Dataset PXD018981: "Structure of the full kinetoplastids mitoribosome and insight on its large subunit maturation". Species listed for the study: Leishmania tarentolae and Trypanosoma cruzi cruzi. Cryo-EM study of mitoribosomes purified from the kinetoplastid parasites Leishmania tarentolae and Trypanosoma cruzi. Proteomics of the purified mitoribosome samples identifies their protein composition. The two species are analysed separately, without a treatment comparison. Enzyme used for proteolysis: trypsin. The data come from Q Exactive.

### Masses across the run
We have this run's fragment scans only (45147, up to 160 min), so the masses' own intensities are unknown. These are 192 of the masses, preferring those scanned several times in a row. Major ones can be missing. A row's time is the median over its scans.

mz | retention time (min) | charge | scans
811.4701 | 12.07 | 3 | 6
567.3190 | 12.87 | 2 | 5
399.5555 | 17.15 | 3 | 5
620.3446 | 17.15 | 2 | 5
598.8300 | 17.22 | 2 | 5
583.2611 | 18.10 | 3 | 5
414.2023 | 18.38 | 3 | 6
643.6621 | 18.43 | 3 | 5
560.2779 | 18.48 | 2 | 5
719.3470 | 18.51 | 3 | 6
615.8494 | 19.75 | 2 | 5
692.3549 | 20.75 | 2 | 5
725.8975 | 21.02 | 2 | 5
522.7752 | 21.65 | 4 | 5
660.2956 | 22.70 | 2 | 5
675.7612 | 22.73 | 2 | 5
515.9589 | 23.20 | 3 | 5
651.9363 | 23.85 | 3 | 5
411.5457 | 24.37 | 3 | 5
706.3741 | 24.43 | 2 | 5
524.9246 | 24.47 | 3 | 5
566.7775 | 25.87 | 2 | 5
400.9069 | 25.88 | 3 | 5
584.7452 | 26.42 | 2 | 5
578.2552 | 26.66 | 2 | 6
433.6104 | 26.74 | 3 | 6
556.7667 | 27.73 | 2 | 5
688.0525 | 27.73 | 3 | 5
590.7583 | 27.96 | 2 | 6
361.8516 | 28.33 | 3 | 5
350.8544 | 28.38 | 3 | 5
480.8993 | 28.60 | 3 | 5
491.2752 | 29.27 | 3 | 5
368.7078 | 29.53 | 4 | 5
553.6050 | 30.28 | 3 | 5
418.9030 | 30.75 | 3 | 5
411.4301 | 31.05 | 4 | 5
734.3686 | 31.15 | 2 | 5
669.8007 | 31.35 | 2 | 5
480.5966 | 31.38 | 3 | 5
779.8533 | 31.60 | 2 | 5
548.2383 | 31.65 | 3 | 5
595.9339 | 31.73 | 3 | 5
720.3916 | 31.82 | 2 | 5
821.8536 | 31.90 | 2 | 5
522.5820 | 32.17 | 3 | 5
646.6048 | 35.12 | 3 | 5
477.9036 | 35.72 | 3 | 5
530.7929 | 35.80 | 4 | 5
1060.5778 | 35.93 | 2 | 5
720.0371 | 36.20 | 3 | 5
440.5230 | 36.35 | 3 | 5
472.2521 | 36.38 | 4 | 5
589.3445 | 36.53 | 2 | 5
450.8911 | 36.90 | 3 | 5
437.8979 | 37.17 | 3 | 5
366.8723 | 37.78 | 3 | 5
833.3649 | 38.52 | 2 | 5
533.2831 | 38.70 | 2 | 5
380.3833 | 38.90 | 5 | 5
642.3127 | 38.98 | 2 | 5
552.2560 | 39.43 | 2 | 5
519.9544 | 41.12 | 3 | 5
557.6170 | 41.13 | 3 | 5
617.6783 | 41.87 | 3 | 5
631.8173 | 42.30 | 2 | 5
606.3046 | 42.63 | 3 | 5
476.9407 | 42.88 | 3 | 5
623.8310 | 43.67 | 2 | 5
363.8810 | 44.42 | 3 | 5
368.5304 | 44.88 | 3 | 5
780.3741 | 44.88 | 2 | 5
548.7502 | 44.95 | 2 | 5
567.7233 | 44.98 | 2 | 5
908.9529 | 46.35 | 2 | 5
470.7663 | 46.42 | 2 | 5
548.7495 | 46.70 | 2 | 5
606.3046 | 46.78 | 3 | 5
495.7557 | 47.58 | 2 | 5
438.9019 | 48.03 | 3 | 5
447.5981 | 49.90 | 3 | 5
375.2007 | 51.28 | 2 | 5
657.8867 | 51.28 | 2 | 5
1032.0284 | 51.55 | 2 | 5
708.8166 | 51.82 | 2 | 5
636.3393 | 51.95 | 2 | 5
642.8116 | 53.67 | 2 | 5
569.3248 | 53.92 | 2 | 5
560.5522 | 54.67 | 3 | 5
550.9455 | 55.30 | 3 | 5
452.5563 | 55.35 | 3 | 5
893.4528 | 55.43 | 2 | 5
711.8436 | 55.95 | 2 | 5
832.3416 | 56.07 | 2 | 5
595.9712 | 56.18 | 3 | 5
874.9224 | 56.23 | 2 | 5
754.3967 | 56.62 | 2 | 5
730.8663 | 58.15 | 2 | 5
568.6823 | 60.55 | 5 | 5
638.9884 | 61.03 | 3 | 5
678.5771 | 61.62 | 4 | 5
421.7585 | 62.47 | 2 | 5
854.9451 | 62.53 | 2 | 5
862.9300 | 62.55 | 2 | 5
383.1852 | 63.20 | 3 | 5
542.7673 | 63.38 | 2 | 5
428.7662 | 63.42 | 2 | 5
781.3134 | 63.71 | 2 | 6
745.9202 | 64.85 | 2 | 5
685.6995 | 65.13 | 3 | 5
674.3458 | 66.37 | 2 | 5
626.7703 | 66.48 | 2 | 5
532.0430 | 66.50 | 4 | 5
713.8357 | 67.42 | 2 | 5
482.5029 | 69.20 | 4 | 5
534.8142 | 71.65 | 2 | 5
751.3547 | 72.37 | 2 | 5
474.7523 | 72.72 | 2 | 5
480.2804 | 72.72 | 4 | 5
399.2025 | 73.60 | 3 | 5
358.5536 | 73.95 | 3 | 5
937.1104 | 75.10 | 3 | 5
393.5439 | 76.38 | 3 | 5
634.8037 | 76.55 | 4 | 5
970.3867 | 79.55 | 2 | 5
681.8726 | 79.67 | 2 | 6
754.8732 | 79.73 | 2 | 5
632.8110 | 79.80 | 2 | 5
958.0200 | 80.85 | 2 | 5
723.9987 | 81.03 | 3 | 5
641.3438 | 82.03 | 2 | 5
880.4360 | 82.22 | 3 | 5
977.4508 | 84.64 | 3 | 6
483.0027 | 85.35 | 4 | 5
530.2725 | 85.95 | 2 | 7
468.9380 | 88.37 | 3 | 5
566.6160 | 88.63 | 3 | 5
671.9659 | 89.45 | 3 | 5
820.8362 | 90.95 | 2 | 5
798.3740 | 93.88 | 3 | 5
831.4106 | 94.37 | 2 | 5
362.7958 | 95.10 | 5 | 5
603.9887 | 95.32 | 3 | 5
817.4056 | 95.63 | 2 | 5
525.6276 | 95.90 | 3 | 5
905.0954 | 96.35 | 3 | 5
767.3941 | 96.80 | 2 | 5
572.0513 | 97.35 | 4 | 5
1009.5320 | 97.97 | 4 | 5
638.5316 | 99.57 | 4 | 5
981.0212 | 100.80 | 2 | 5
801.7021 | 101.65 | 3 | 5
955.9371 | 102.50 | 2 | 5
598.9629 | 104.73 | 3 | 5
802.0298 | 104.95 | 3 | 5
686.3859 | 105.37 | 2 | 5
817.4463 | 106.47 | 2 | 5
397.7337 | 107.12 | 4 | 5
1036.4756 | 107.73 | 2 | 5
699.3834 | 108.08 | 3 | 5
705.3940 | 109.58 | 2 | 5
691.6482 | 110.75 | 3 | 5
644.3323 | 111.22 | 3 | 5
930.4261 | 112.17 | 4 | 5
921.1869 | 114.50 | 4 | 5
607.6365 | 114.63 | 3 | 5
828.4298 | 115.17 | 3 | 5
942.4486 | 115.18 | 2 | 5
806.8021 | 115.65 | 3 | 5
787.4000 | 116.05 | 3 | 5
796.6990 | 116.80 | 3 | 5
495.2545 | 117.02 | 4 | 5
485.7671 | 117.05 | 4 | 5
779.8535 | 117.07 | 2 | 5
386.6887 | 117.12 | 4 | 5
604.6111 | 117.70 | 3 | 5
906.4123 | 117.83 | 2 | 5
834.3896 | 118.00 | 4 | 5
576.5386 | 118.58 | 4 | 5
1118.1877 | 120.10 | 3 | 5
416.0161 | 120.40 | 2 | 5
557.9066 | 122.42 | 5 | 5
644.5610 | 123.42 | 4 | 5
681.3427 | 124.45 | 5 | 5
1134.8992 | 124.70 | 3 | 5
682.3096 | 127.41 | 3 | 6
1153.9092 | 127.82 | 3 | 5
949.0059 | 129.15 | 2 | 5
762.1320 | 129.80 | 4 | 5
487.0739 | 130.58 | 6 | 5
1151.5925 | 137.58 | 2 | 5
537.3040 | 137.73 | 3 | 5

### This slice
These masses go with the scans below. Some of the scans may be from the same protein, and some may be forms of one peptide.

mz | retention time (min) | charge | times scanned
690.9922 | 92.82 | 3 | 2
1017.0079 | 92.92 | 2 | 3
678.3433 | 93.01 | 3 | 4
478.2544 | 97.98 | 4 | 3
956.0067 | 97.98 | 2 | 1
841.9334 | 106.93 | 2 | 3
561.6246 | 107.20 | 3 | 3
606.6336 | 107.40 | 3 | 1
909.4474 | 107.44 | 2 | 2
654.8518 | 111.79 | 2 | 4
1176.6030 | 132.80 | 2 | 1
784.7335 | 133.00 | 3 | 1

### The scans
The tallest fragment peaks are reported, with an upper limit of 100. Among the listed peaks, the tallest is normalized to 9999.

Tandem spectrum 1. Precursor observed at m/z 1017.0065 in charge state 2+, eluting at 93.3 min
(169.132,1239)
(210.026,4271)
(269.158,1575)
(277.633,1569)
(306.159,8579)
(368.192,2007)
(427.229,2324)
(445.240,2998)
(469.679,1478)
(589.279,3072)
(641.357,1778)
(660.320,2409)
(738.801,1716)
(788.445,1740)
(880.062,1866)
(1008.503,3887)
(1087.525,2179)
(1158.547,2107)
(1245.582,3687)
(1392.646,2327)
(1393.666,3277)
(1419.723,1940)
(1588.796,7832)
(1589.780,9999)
Ranked matches:
* SKAGTPVFSAGGAEIAPADMR (0.90)
Peak assignments: 306.159 y2, 1588.796 y16, 1008.503 precursor-17^2, 1245.582 y13, 589.279 y5, 445.240 b5, 660.320 y6, 1392.646 y14, 427.229 b5-18, 1087.525 y11, 1158.547 y12, 641.357 b7, 788.445 b8, 269.158 b3-18

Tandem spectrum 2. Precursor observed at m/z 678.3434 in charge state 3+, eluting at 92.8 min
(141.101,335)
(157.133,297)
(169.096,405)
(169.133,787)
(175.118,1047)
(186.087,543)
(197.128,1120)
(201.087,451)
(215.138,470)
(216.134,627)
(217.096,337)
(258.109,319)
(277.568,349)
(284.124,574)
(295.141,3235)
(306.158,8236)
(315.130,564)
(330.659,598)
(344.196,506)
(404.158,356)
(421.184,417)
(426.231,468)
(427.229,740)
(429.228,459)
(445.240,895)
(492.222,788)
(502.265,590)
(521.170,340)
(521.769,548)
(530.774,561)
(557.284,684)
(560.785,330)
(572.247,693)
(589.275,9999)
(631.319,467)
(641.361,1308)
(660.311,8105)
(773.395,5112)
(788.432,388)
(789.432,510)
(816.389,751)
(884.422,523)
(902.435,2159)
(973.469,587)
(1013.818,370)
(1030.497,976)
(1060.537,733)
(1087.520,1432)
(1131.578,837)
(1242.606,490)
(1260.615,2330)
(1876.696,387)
Same neutral mass as scan 1, at another charge and at about the same time. Recurring here: that scan's b5, b7, b8, y2, y5, y6 and y11.
Ranked matches:
* SKAGTPVFSAGGAEIAPADMR (0.99)
Peak assignments: 589.275 y5, 306.158 y2, 660.311 y6, 773.395 y7, 295.141 y5^2, 1260.615 b14, 902.435 y8, 1087.520 y11, 641.361 b7, 197.128 internal PV, 175.118 y1, 1030.497 y10, 445.240 b5, 1131.578 b13, 492.222 y4, 169.133 internal PV-28, 427.229 b5-18, 1060.537 b12, 572.247 y5-17, 557.284 b13-18^2, 216.134 b2, 330.659 y6^2, 502.265 b11^2, 973.469 y9, 284.124 internal PAD, 315.130 internal GGAE, 530.774 b12^2, 521.769 b12-18^2, 186.087 internal AGG, 884.422 y8-18, 344.196 b4, 1242.606 b14-18, 429.228 b9-18^2, 201.087 internal AE, 421.184 y3, 169.096 internal AP, 788.432 b8, 404.158 y3-17, 141.101 internal AP-28, 258.109 internal GAE

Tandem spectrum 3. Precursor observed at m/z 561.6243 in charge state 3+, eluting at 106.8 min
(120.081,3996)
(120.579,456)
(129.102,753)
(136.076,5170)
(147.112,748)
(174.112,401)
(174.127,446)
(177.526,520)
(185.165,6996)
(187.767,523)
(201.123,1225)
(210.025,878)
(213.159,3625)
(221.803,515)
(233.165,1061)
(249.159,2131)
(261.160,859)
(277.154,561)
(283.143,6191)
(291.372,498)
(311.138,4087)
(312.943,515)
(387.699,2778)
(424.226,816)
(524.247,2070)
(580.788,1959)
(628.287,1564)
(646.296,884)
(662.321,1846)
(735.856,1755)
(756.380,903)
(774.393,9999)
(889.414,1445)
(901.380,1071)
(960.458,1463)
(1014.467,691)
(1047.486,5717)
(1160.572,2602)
Ranked matches:
* VLFYLSADPQRMDK (0.99)
Peak assignments: 774.393 y6, 185.165 a2, 283.143 internal FY-28, 1047.486 y9, 136.076 immonium Y, 311.138 internal FY, 120.081 immonium F, 213.159 b2, 387.699 y6^2, 1160.572 y10, 249.159 internal YL-28, 524.247 y9^2, 580.788 y10^2, 662.321 y11^2, 735.856 y12^2, 628.287 internal PQRMD, 960.458 y8, 889.414 y7, 201.123 internal LS, 233.165 internal LF-28, 756.380 y6-18, 261.160 internal LF, 424.226 internal LFY, 129.102 y1-18, 147.112 y1, 277.154 internal YL

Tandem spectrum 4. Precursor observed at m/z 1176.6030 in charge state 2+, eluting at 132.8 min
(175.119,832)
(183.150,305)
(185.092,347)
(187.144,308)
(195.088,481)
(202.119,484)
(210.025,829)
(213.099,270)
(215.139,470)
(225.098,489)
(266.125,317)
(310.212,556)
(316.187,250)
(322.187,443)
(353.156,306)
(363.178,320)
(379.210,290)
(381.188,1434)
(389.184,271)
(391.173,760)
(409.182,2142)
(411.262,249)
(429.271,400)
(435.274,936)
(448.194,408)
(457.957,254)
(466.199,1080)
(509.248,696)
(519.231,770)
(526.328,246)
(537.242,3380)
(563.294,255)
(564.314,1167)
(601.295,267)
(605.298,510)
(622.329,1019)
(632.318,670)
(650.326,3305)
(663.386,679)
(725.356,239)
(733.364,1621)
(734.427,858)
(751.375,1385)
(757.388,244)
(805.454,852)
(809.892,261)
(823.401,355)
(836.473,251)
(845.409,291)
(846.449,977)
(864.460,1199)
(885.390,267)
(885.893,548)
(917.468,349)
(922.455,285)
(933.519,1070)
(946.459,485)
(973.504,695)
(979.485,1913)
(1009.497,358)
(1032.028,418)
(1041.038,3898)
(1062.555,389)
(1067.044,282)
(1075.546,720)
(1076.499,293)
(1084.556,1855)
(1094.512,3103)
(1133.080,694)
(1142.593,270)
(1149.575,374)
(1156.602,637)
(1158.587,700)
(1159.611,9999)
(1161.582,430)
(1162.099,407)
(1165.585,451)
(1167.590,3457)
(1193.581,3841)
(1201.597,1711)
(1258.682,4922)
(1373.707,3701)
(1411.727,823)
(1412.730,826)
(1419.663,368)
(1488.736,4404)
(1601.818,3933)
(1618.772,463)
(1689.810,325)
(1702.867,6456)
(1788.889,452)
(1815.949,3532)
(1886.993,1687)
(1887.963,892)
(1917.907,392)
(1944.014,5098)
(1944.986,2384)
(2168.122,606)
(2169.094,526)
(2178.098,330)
Ranked matches:
* SPSHGALTLDDVPEQAAVELFR (0.90)
Peak assignments: 1159.611 y10, 1702.867 y15, 1944.014 y18, 1258.682 y11, 1488.736 y13, 1601.818 y14, 1041.038 y19^2, 1193.581 b12, 1373.707 y12, 1815.949 y16, 1167.590 precursor-18^2, 537.242 b6, 650.326 b7, 1094.512 b11, 409.182 b4, 979.485 b10, 1084.556 y20^2, 1886.993 y17, 733.364 b8-18, 381.188 a4, 751.375 b8, 864.460 b9, 564.314 y4, 466.199 b5, 933.519 y8, 622.329 a7, 846.449 b9-18, 435.274 y3, 734.427 y6, 805.454 y7, 175.119 y1, 519.231 b6-18, 391.173 b4-18, 1075.546 y20-18^2, 509.248 a6, 1133.080 y21^2, 663.386 y5, 632.318 b7-18, 2168.122 y20, 225.098 internal SH, 195.088 internal HG, 215.139 internal LT, 1618.772 b16, 1788.889 b18, 1165.585 a12, 322.187 y2, 1032.028 y19-18^2, 448.194 b5-18, 1917.907 b19, 1062.555 y9, 1419.663 b14, 185.092 b2, 1689.810 b17, 266.125 internal HGA, 187.144 internal LT-28, 353.156 internal SHGA, 1076.499 b11-18, 845.409 b17^2, 379.210 internal HGAL, 1142.593 y10-17, 809.892 b16^2, 563.294 internal PSHGAL

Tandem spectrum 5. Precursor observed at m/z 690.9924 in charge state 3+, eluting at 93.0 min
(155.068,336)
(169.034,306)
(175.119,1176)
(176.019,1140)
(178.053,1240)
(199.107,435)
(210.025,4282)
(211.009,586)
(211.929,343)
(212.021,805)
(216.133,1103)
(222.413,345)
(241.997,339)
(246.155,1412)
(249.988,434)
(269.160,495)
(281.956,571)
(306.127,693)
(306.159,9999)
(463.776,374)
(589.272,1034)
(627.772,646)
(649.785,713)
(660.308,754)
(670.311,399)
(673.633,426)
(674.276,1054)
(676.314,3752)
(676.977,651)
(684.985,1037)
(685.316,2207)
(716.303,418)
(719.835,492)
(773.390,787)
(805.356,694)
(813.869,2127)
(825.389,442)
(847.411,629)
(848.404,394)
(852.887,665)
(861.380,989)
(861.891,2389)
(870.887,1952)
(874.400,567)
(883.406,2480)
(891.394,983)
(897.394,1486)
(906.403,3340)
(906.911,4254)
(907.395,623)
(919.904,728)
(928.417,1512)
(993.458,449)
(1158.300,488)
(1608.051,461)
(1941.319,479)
Ranked matches:
* SKAGTPVFSAGGAEIAPADMR with a calcium ion in place of two protons (+37.947 Da) (unlocalised) (0.40)
Peak assignments: 306.159 y2, 883.406 b19^2, 685.316 precursor-17^3, 813.869 y16^2, 928.417 y19^2, 175.119 y1, 216.133 b2, 684.985 precursor-18^3, 589.272 y5, 773.390 y7, 660.308 y6, 919.904 y19-17^2, 649.785 b14^2, 805.356 y16-17^2, 874.400 b19-18^2, 269.160 b3-18, 199.107 b2-17

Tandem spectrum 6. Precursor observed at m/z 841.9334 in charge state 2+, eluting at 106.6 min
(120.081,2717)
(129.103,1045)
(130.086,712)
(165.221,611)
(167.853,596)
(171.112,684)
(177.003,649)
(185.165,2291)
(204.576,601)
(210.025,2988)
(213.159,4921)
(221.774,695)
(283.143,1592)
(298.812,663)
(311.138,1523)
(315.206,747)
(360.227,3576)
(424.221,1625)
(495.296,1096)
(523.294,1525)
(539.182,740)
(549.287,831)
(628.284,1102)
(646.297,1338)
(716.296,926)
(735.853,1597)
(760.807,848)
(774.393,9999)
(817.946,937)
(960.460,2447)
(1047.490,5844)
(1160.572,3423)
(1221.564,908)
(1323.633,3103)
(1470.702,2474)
Same neutral mass as scan 3, in a different charge state and at about the same time. Shared peaks include scan 3's b2, y6, y8, y9, y10 and y12^2.
Ranked matches:
* VLFYLSADPQRMDK (0.99)
Peak assignments: 774.393 y6, 1047.490 y9, 213.159 b2, 360.227 b3, 1160.572 y10, 1323.633 y11, 120.081 immonium F, 1470.702 y12, 960.460 y8, 185.165 a2, 424.221 internal LFY, 735.853 y12^2, 283.143 internal FY-28, 523.294 b4, 311.138 internal FY, 628.284 internal PQRMD, 495.296 a4, 129.103 y1-18, 549.287 y4, 130.086 y1-17

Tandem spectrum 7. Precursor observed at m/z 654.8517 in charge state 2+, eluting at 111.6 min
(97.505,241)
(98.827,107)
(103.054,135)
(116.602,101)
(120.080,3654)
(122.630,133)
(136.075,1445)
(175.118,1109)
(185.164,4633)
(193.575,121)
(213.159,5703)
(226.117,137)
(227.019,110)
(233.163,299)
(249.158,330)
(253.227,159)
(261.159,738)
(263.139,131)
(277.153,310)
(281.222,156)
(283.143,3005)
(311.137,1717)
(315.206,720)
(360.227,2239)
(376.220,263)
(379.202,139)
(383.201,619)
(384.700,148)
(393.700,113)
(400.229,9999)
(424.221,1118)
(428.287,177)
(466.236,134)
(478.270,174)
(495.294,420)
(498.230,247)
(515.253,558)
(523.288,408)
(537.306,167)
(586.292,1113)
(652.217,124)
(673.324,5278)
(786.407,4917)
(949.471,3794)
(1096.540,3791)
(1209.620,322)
Against scan 3, this peptide measures about 374.16 Da lighter. Shared peaks include scan 3's b2. Shifted by that mass: scan 3's y6 to 400.229 (y3 here), y7 to 515.253 (y4 here), y8 to 586.292 (y5 here), y9 to 673.324 (y6 here), y10 to 786.407 (y7 here).
Ranked matches:
* VLFYLSADPQR (0.99)
Peak assignments: 400.229 y3, 213.159 b2, 673.324 y6, 786.407 y7, 185.164 a2, 949.471 y8, 1096.540 y9, 120.080 immonium F, 283.143 internal FY-28, 360.227 b3, 311.137 internal FY, 136.075 immonium Y, 424.221 internal LFY, 586.292 y5, 175.118 y1, 261.159 internal LF, 383.201 y3-17, 515.253 y4, 495.294 a4, 523.288 b4, 249.158 internal YL-28, 1209.620 y10, 277.153 internal YL, 233.163 internal LF-28, 498.230 y4-17, 537.306 internal LFYL, 384.700 y7-18^2, 226.117 internal PQ, 466.236 y8-18^2

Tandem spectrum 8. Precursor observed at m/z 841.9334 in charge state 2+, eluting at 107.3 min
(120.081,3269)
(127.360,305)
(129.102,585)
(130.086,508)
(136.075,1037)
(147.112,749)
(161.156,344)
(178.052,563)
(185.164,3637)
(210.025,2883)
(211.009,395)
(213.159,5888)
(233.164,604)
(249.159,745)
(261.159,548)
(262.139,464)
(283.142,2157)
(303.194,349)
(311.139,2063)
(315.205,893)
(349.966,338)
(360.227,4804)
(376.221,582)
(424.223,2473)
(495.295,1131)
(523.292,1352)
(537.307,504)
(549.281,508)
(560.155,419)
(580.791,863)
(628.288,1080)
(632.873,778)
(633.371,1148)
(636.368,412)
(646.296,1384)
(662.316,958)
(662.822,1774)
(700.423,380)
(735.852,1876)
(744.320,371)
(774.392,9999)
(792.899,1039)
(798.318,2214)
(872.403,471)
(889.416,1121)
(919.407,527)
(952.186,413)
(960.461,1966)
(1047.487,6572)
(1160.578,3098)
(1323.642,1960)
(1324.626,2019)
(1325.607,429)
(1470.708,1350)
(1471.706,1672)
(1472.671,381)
Same precursor as scan 6. Shared peaks include that scan's y4, y6, y8, y9, y10, y11, y12 and y12^2.
Ranked matches:
* VLFYLSADPQRMDK (0.99)
Peak assignments: 774.392 y6, 1047.487 y9, 213.159 b2, 360.227 b3, 185.164 a2, 120.081 immonium F, 1160.578 y10, 424.223 internal LFY, 283.142 internal FY-28, 311.139 internal FY, 960.461 y8, 1323.642 y11, 735.852 y12^2, 1471.706 y12 M+1, 523.292 b4, 1470.708 y12, 495.295 a4, 889.416 y7, 628.288 internal PQRMD, 136.075 immonium Y, 662.316 y11^2, 580.791 y10^2, 147.112 y1, 233.164 internal LF-28, 129.102 y1-18, 261.159 internal LF, 549.281 y4, 130.086 y1-17, 537.307 internal LFYL, 872.403 y7-17, 262.139 y2, 636.368 b5

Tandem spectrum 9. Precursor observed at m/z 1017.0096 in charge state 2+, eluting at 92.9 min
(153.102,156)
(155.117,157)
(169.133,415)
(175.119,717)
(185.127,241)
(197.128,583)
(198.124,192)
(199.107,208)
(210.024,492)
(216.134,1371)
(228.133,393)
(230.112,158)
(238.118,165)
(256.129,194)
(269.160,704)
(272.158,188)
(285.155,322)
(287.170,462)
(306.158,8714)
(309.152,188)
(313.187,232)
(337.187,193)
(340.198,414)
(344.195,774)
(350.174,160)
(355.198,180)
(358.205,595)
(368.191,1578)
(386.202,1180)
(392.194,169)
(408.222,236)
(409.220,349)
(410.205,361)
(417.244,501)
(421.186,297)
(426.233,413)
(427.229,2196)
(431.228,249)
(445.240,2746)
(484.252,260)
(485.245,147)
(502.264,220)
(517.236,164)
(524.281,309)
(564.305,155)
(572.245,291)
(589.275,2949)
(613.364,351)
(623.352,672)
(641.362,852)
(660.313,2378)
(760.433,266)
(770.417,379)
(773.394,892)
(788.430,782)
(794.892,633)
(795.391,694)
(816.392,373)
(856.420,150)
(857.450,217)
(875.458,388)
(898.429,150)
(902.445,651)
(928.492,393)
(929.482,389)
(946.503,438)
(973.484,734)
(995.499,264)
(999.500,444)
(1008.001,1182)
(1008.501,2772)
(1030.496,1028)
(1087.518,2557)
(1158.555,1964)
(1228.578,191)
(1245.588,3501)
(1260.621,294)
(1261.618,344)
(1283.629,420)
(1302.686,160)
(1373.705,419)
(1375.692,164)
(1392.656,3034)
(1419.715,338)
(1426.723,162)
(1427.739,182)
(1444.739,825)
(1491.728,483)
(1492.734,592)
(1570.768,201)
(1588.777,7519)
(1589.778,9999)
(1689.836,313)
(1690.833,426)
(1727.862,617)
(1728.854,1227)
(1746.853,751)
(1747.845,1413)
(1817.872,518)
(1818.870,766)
The same neutral mass as scan 2, at another charge and at about the same time. Shared peaks include that scan's y3, y5, y6, y7, y8, y9, y10 and y11.
Ranked matches:
* SKAGTPVFSAGGAEIAPADMR (0.99)
Peak assignments: 1589.778 y16 M+1, 306.158 y2, 1588.777 y16, 1245.588 y13, 1392.656 y14, 589.275 y5, 1008.501 precursor-17^2, 445.240 b5, 1087.518 y11, 660.313 y6, 427.229 b5-18, 1158.555 y12, 1747.845 y18 M+1, 216.134 b2, 1728.854 y18-18, 1008.001 precursor-18^2, 1030.496 y10, 773.394 y7, 641.362 b7, 1444.739 b16, 788.430 b8, 344.195 b4, 1818.870 y19 M+1, 1746.853 y18, 973.484 y9, 175.119 y1, 269.160 b3-18, 795.391 y16^2 M+1, 623.352 b7-18, 902.445 y8, 794.892 y16^2, 1727.862 b19, 1492.734 y15 M+1, 197.128 internal PV, 1817.872 y19, 417.244 a5, 1491.728 y15, 287.170 b3, 946.503 b10, 1690.833 y17 M+1, 1373.705 b15, 169.133 internal PV-28, 928.492 b10-18, 929.482 b10-17, 875.458 b9, 770.417 b8-18, 613.364 a7, 1261.618 b14 M+1, 1689.836 y17, 524.281 b6-18, 421.186 y3, 1260.621 b14, 572.245 y5-17, 760.433 a8, 431.228 internal PVFS, 185.127 internal IA, 502.264 b11^2, 857.450 b9-18, 199.107 b2-17, 1570.768 y16-18, 256.129 internal GTP, 198.124 b2-18, 355.198 internal GTPV, 238.118 internal GTP-18, 1426.723 b16-18, 230.112 internal AGT

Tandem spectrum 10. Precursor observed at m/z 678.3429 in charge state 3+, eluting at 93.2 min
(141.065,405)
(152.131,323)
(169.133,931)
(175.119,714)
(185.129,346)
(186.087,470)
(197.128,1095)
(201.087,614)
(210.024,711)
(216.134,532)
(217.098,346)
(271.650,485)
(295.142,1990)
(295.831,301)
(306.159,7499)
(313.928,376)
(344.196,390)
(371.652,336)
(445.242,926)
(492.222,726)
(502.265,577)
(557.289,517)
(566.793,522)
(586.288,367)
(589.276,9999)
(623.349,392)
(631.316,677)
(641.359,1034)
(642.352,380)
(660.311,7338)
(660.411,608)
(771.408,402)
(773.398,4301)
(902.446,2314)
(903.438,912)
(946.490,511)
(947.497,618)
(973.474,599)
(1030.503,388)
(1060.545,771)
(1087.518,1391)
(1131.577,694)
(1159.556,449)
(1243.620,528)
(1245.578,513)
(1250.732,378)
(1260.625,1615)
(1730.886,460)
The same precursor as scan 2 and at about the same time. The peaks in common include that scan's y5, y5^2, y6, y7, y8, y9, y10 and y11.
Ranked matches:
* SKAGTPVFSAGGAEIAPADMR (0.99)
Peak assignments: 589.276 y5, 306.159 y2, 660.311 y6, 773.398 y7, 902.446 y8, 295.142 y5^2, 1260.625 b14, 1087.518 y11, 197.128 internal PV, 641.359 b7, 169.133 internal PV-28, 445.242 b5, 1060.545 b12, 492.222 y4, 175.119 y1, 1131.577 b13, 201.087 internal AE, 973.474 y9, 502.265 b11^2, 216.134 b2, 557.289 b13-18^2, 1245.578 y13, 946.490 b10, 271.650 b6^2, 186.087 internal AGG, 771.408 b17^2, 623.349 b7-18, 344.196 b4, 1030.503 y10, 185.129 internal IA

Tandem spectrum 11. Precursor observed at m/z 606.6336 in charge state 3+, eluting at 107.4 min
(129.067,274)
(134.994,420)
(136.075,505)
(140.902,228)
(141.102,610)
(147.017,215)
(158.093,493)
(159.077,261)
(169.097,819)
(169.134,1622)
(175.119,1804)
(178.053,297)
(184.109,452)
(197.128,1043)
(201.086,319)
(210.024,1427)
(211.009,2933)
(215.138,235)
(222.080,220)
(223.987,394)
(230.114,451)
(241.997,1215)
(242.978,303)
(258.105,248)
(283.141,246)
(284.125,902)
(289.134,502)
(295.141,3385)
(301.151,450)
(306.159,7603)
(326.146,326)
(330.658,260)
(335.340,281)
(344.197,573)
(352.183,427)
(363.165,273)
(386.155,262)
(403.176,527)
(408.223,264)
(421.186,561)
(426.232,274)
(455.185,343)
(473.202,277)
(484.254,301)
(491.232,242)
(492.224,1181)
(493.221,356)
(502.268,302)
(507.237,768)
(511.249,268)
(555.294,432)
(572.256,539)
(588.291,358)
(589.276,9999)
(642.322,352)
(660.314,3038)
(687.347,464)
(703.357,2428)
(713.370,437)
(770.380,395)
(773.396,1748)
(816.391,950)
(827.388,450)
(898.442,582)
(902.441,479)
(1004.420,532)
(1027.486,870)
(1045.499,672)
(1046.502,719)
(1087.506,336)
Relative to scan 1, this peptide measures about 215.12 Da lighter. The peaks in common include scan 1's y2, y5 and y6. Shifted by that mass: scan 1's b5 to 230.114 (b3 here), b7 to 426.232 (b5 here).
Ranked matches:
* AGTPVFSAGGAEIAPADMR (0.99)
Peak assignments: 589.276 y5, 306.159 y2, 295.141 y5^2, 660.314 y6, 175.119 y1, 773.396 y7, 169.134 internal PV-28, 492.224 y4, 197.128 internal PV, 284.125 internal PAD, 1027.486 b12-18, 169.097 internal AP, 507.237 y10-17^2, 1046.502 b12 M+1, 1045.499 b12, 141.102 internal AP-28, 898.442 b11-18, 344.197 internal PVF, 421.186 y3, 403.176 y3-18, 289.134 y2-17, 158.093 y1-17, 902.441 y8, 230.114 b3, 555.294 b6-18, 770.380 b9-18, 642.322 b7-18, 201.086 internal AE, 502.268 internal PVFSA, 129.067 b2, 426.232 b5, 363.165 internal FSAG, 408.223 b5-18, 159.077 internal GT, 330.658 y6^2

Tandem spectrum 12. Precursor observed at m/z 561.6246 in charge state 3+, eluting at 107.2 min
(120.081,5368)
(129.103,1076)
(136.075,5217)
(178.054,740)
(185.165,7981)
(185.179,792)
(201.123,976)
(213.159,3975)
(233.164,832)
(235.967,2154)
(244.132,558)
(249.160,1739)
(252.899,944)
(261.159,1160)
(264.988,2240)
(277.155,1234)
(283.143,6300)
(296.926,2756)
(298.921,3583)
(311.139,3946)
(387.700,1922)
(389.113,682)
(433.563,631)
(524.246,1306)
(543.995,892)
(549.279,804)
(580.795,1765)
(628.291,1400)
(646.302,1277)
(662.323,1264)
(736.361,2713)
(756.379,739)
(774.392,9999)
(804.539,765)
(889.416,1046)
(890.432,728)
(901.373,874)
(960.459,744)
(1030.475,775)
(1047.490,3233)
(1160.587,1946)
The same neutral mass as scan 6, in a different charge state. The peaks in common include scan 6's b2, y4, y6, y8, y9 and y10.
Ranked matches:
* VLFYLSADPQRMDK (0.99)
Peak assignments: 774.392 y6, 185.165 a2, 283.143 internal FY-28, 120.081 immonium F, 136.075 immonium Y, 213.159 b2, 311.139 internal FY, 1047.490 y9, 1160.587 y10, 387.700 y6^2, 580.795 y10^2, 249.160 internal YL-28, 628.291 internal PQRMD, 524.246 y9^2, 662.323 y11^2, 277.155 internal YL, 261.159 internal LF, 129.103 y1-18, 889.416 y7, 201.123 internal LS, 233.164 internal LF-28, 549.279 y4, 1030.475 y9-17, 960.459 y8, 756.379 y6-18, 244.132 y2-18

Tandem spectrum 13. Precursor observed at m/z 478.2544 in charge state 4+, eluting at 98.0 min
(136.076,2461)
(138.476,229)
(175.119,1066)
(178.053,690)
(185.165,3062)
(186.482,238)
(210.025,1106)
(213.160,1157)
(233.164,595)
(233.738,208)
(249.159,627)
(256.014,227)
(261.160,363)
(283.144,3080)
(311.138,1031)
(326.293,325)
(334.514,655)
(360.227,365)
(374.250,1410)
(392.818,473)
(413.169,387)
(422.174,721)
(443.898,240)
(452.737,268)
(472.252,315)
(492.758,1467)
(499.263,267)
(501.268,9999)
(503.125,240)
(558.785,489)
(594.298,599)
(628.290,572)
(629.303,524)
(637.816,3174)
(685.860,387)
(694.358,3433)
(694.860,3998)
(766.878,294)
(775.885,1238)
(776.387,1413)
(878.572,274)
Compared with scan 8, this peptide measures about 227.14 Da heavier. Shared peaks include that scan's b2 and b3. Moved by the same mass, divided by the ion's charge: that scan's y1 to 374.250 (y3 here), y10^2 to 694.358 (y12^2 here), y11^2 to 775.885 (y13^2 here).
Ranked matches:
* VLFYLSADPQRMDKAR (0.99)
Peak assignments: 501.268 y8^2, 694.860 y12^2 M+1, 694.358 y12^2, 637.816 y11^2, 283.144 internal FY-28, 185.165 a2, 136.076 immonium Y, 492.758 y8-17^2, 776.387 y13^2 M+1, 374.250 y3, 775.885 y13^2, 213.160 b2, 175.119 y1, 311.138 internal FY, 334.514 y8^3, 594.298 y10^2, 233.164 internal LF-28, 628.290 internal PQRMD, 629.303 y11-17^2, 558.785 y9^2, 360.227 b3, 261.160 internal LF, 472.252 y4-17, 766.878 y13-18^2, 452.737 y7^2

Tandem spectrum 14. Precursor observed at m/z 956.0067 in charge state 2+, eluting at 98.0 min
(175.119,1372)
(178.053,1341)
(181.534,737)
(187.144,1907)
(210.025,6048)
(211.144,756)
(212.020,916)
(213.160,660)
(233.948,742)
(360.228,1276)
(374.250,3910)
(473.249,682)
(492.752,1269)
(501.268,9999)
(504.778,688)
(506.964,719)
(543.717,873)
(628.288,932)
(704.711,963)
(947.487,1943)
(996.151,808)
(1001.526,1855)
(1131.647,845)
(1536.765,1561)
Ranked matches:
* VLFYLSADPQRMDKAR picked at isotope +1 (0.85)
Peak assignments: 501.268 y8^2, 374.250 y3, 1001.526 y8, 1536.765 b13, 175.119 y1, 360.228 b3, 492.752 y8-17^2, 628.288 internal PQRMD, 213.160 b2

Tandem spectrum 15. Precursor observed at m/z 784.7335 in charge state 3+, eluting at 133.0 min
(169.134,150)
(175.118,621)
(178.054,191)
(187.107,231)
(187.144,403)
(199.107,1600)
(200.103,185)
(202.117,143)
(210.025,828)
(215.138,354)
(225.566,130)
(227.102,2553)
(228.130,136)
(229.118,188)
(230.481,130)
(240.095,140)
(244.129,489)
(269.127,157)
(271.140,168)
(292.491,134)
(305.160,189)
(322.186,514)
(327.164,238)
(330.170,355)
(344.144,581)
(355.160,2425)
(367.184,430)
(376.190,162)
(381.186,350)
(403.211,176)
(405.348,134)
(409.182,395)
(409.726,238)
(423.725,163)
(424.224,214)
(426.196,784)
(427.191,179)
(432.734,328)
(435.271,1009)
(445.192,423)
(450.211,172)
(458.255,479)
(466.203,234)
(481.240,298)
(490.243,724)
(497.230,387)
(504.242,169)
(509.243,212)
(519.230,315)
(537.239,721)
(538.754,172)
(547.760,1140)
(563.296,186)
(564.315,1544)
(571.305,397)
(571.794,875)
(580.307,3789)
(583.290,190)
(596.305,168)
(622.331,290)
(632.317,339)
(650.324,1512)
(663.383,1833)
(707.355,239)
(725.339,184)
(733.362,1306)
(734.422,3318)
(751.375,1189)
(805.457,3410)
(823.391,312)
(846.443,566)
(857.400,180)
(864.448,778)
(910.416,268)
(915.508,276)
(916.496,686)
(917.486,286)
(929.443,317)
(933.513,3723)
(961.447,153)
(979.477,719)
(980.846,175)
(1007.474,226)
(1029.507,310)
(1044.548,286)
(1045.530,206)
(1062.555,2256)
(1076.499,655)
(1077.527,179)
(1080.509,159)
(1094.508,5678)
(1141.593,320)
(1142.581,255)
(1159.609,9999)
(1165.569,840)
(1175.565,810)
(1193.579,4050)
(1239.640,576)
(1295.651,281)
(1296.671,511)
The same neutral mass as scan 4, in a different charge state and at about the same time. Shared peaks include scan 4's y3, y4, y5, y6, y7, y8, y9 and y10.
Ranked matches:
* SPSHGALTLDDVPEQAAVELFR (0.99)
Peak assignments: 1159.609 y10, 1094.508 b11, 1193.579 b12, 580.307 y10^2, 933.513 y8, 805.457 y7, 734.422 y6, 227.102 internal PE, 355.160 internal PEQ, 1062.555 y9, 663.383 y5, 199.107 internal PE-28, 564.315 y4, 650.324 b7, 733.362 b8-18, 751.375 b8, 547.760 b11^2, 435.271 y3, 571.794 y10-17^2, 1175.565 b12-18, 426.196 internal PEQA, 864.448 b9, 490.243 b10^2, 537.239 b6, 979.477 b10, 916.496 y8-17, 1076.499 b11-18, 175.118 y1, 344.144 internal LDD, 846.443 b9-18, 322.186 y2, 244.129 a3, 458.255 y8-18^2, 367.184 b8-18^2, 445.192 internal TLDD, 187.144 internal LT-28, 571.305 y10-18^2, 409.182 b4, 215.138 internal LT, 381.186 a4, 632.317 b7-18, 432.734 b9^2, 1141.593 y10-18, 519.230 b6-18, 481.240 b10-18^2, 622.331 a7, 1044.548 y9-18, 915.508 y8-18, 1142.581 y10-17, 466.203 b5, 509.243 a6, 1045.530 y9-17, 305.160 y2-17, 229.118 internal LD, 563.296 internal PSHGAL, 200.103 internal QA, 538.754 b11-18^2, 450.211 internal PSHGA, 271.140 internal QAA, 596.305 internal PEQAAV, 423.725 b9-18^2, 376.190 b8^2, 269.127 b6^2

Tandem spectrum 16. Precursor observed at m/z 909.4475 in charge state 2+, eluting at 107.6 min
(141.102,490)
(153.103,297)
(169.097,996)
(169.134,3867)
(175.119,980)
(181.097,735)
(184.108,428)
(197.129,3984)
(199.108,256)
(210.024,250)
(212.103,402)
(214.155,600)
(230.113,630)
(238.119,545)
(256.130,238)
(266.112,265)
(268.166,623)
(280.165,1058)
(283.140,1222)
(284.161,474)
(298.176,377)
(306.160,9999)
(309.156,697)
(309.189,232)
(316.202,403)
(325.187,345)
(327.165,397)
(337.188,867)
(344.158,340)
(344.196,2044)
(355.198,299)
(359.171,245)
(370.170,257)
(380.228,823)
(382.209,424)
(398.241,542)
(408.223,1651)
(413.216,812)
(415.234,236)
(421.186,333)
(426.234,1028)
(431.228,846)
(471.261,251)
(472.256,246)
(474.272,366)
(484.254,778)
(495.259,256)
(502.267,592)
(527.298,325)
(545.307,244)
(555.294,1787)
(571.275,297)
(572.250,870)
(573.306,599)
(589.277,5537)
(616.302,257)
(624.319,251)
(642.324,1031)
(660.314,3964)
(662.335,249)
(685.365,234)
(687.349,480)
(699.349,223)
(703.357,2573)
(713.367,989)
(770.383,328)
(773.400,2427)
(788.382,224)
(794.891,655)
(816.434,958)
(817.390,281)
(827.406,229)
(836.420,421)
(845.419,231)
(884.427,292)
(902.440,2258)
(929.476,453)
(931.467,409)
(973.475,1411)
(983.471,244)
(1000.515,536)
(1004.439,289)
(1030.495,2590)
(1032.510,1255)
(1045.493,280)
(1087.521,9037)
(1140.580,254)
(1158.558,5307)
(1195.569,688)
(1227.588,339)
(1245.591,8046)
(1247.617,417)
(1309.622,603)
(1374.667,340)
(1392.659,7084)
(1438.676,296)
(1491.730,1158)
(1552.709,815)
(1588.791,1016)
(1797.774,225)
Same neutral mass as scan 11, at another charge and at about the same time. Recurring here: that scan's b12, y1, y2, y3, y5, y6, y7 and y8.
Ranked matches:
* AGTPVFSAGGAEIAPADMR (0.99)
Peak assignments: 306.160 y2, 1087.521 y11, 1245.591 y13, 1392.659 y14, 589.277 y5, 197.129 internal PV, 660.314 y6, 169.134 internal PV-28, 1030.495 y10, 773.400 y7, 902.440 y8, 344.196 internal PVF, 555.294 b6-18, 408.223 b5-18, 973.475 y9, 1491.730 y15, 280.165 internal TPV-18, 642.324 b7-18, 426.234 b5, 1588.791 y16, 169.097 internal AP, 713.367 b8-18, 175.119 y1, 572.250 y5-17, 431.228 internal PVFS, 181.097 internal TP-18, 309.156 b4-18, 794.891 y16^2, 230.113 b3, 573.306 b6, 502.267 internal PVFSA, 238.119 internal GTP-18, 398.241 a5, 141.102 internal AP-28, 836.420 y17-18^2, 212.103 b3-18, 327.165 b4, 298.176 internal TPV, 1374.667 y14-18, 1227.588 y13-18, 421.186 y3, 770.383 b9-18, 355.198 internal GTPV, 571.275 y5-18, 884.427 y8-18, 1045.493 b12, 199.108 internal TP, 1140.580 b13-18, 545.307 a6, 256.130 internal GTP, 845.419 b10, 827.406 b10-18, 788.382 b9

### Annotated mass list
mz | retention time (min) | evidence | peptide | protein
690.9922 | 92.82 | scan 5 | SKAGTPVFSAGGAEIAPADMR with a calcium ion in place of two protons (+37.947 Da) (unlocalised) (only a guess) | Uncharacterized protein (A0A2V2WNS3), if the peptide is right
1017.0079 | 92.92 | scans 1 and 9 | SKAGTPVFSAGGAEIAPADMR | Uncharacterized protein (A0A2V2WNS3)
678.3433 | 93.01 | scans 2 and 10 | SKAGTPVFSAGGAEIAPADMR | Uncharacterized protein (A0A2V2WNS3)
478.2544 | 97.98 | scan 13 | VLFYLSADPQRMDKAR | Uncharacterized protein (A0A2V2WNS3)
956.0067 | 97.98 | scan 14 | VLFYLSADPQRMDKAR picked at isotope +1 | Uncharacterized protein (A0A2V2WNS3)
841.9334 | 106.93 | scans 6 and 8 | VLFYLSADPQRMDK | Uncharacterized protein (A0A2V2WNS3)
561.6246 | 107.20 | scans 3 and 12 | VLFYLSADPQRMDK | Uncharacterized protein (A0A2V2WNS3)
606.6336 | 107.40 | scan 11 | AGTPVFSAGGAEIAPADMR | Uncharacterized protein (A0A2V2WNS3)
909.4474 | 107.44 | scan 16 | AGTPVFSAGGAEIAPADMR | Uncharacterized protein (A0A2V2WNS3)
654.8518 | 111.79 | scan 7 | VLFYLSADPQR | Uncharacterized protein (A0A2V2WNS3)
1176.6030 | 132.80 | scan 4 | SPSHGALTLDDVPEQAAVELFR | Uncharacterized protein (A0A2V2WNS3)
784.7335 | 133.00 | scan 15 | SPSHGALTLDDVPEQAAVELFR | Uncharacterized protein (A0A2V2WNS3)

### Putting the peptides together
- Scans 1, 2, 3, 4, 6, 7, 8, 9, 10, 11, 12, 13, 14, 15 and 16: 6 peptides of Uncharacterized protein (C3747_80g50, A0A2V2WNS3, Trypanosoma cruzi). These scans cover residues 262-283 and 287-323 of its 539 residues. Scan 5 may belong here too.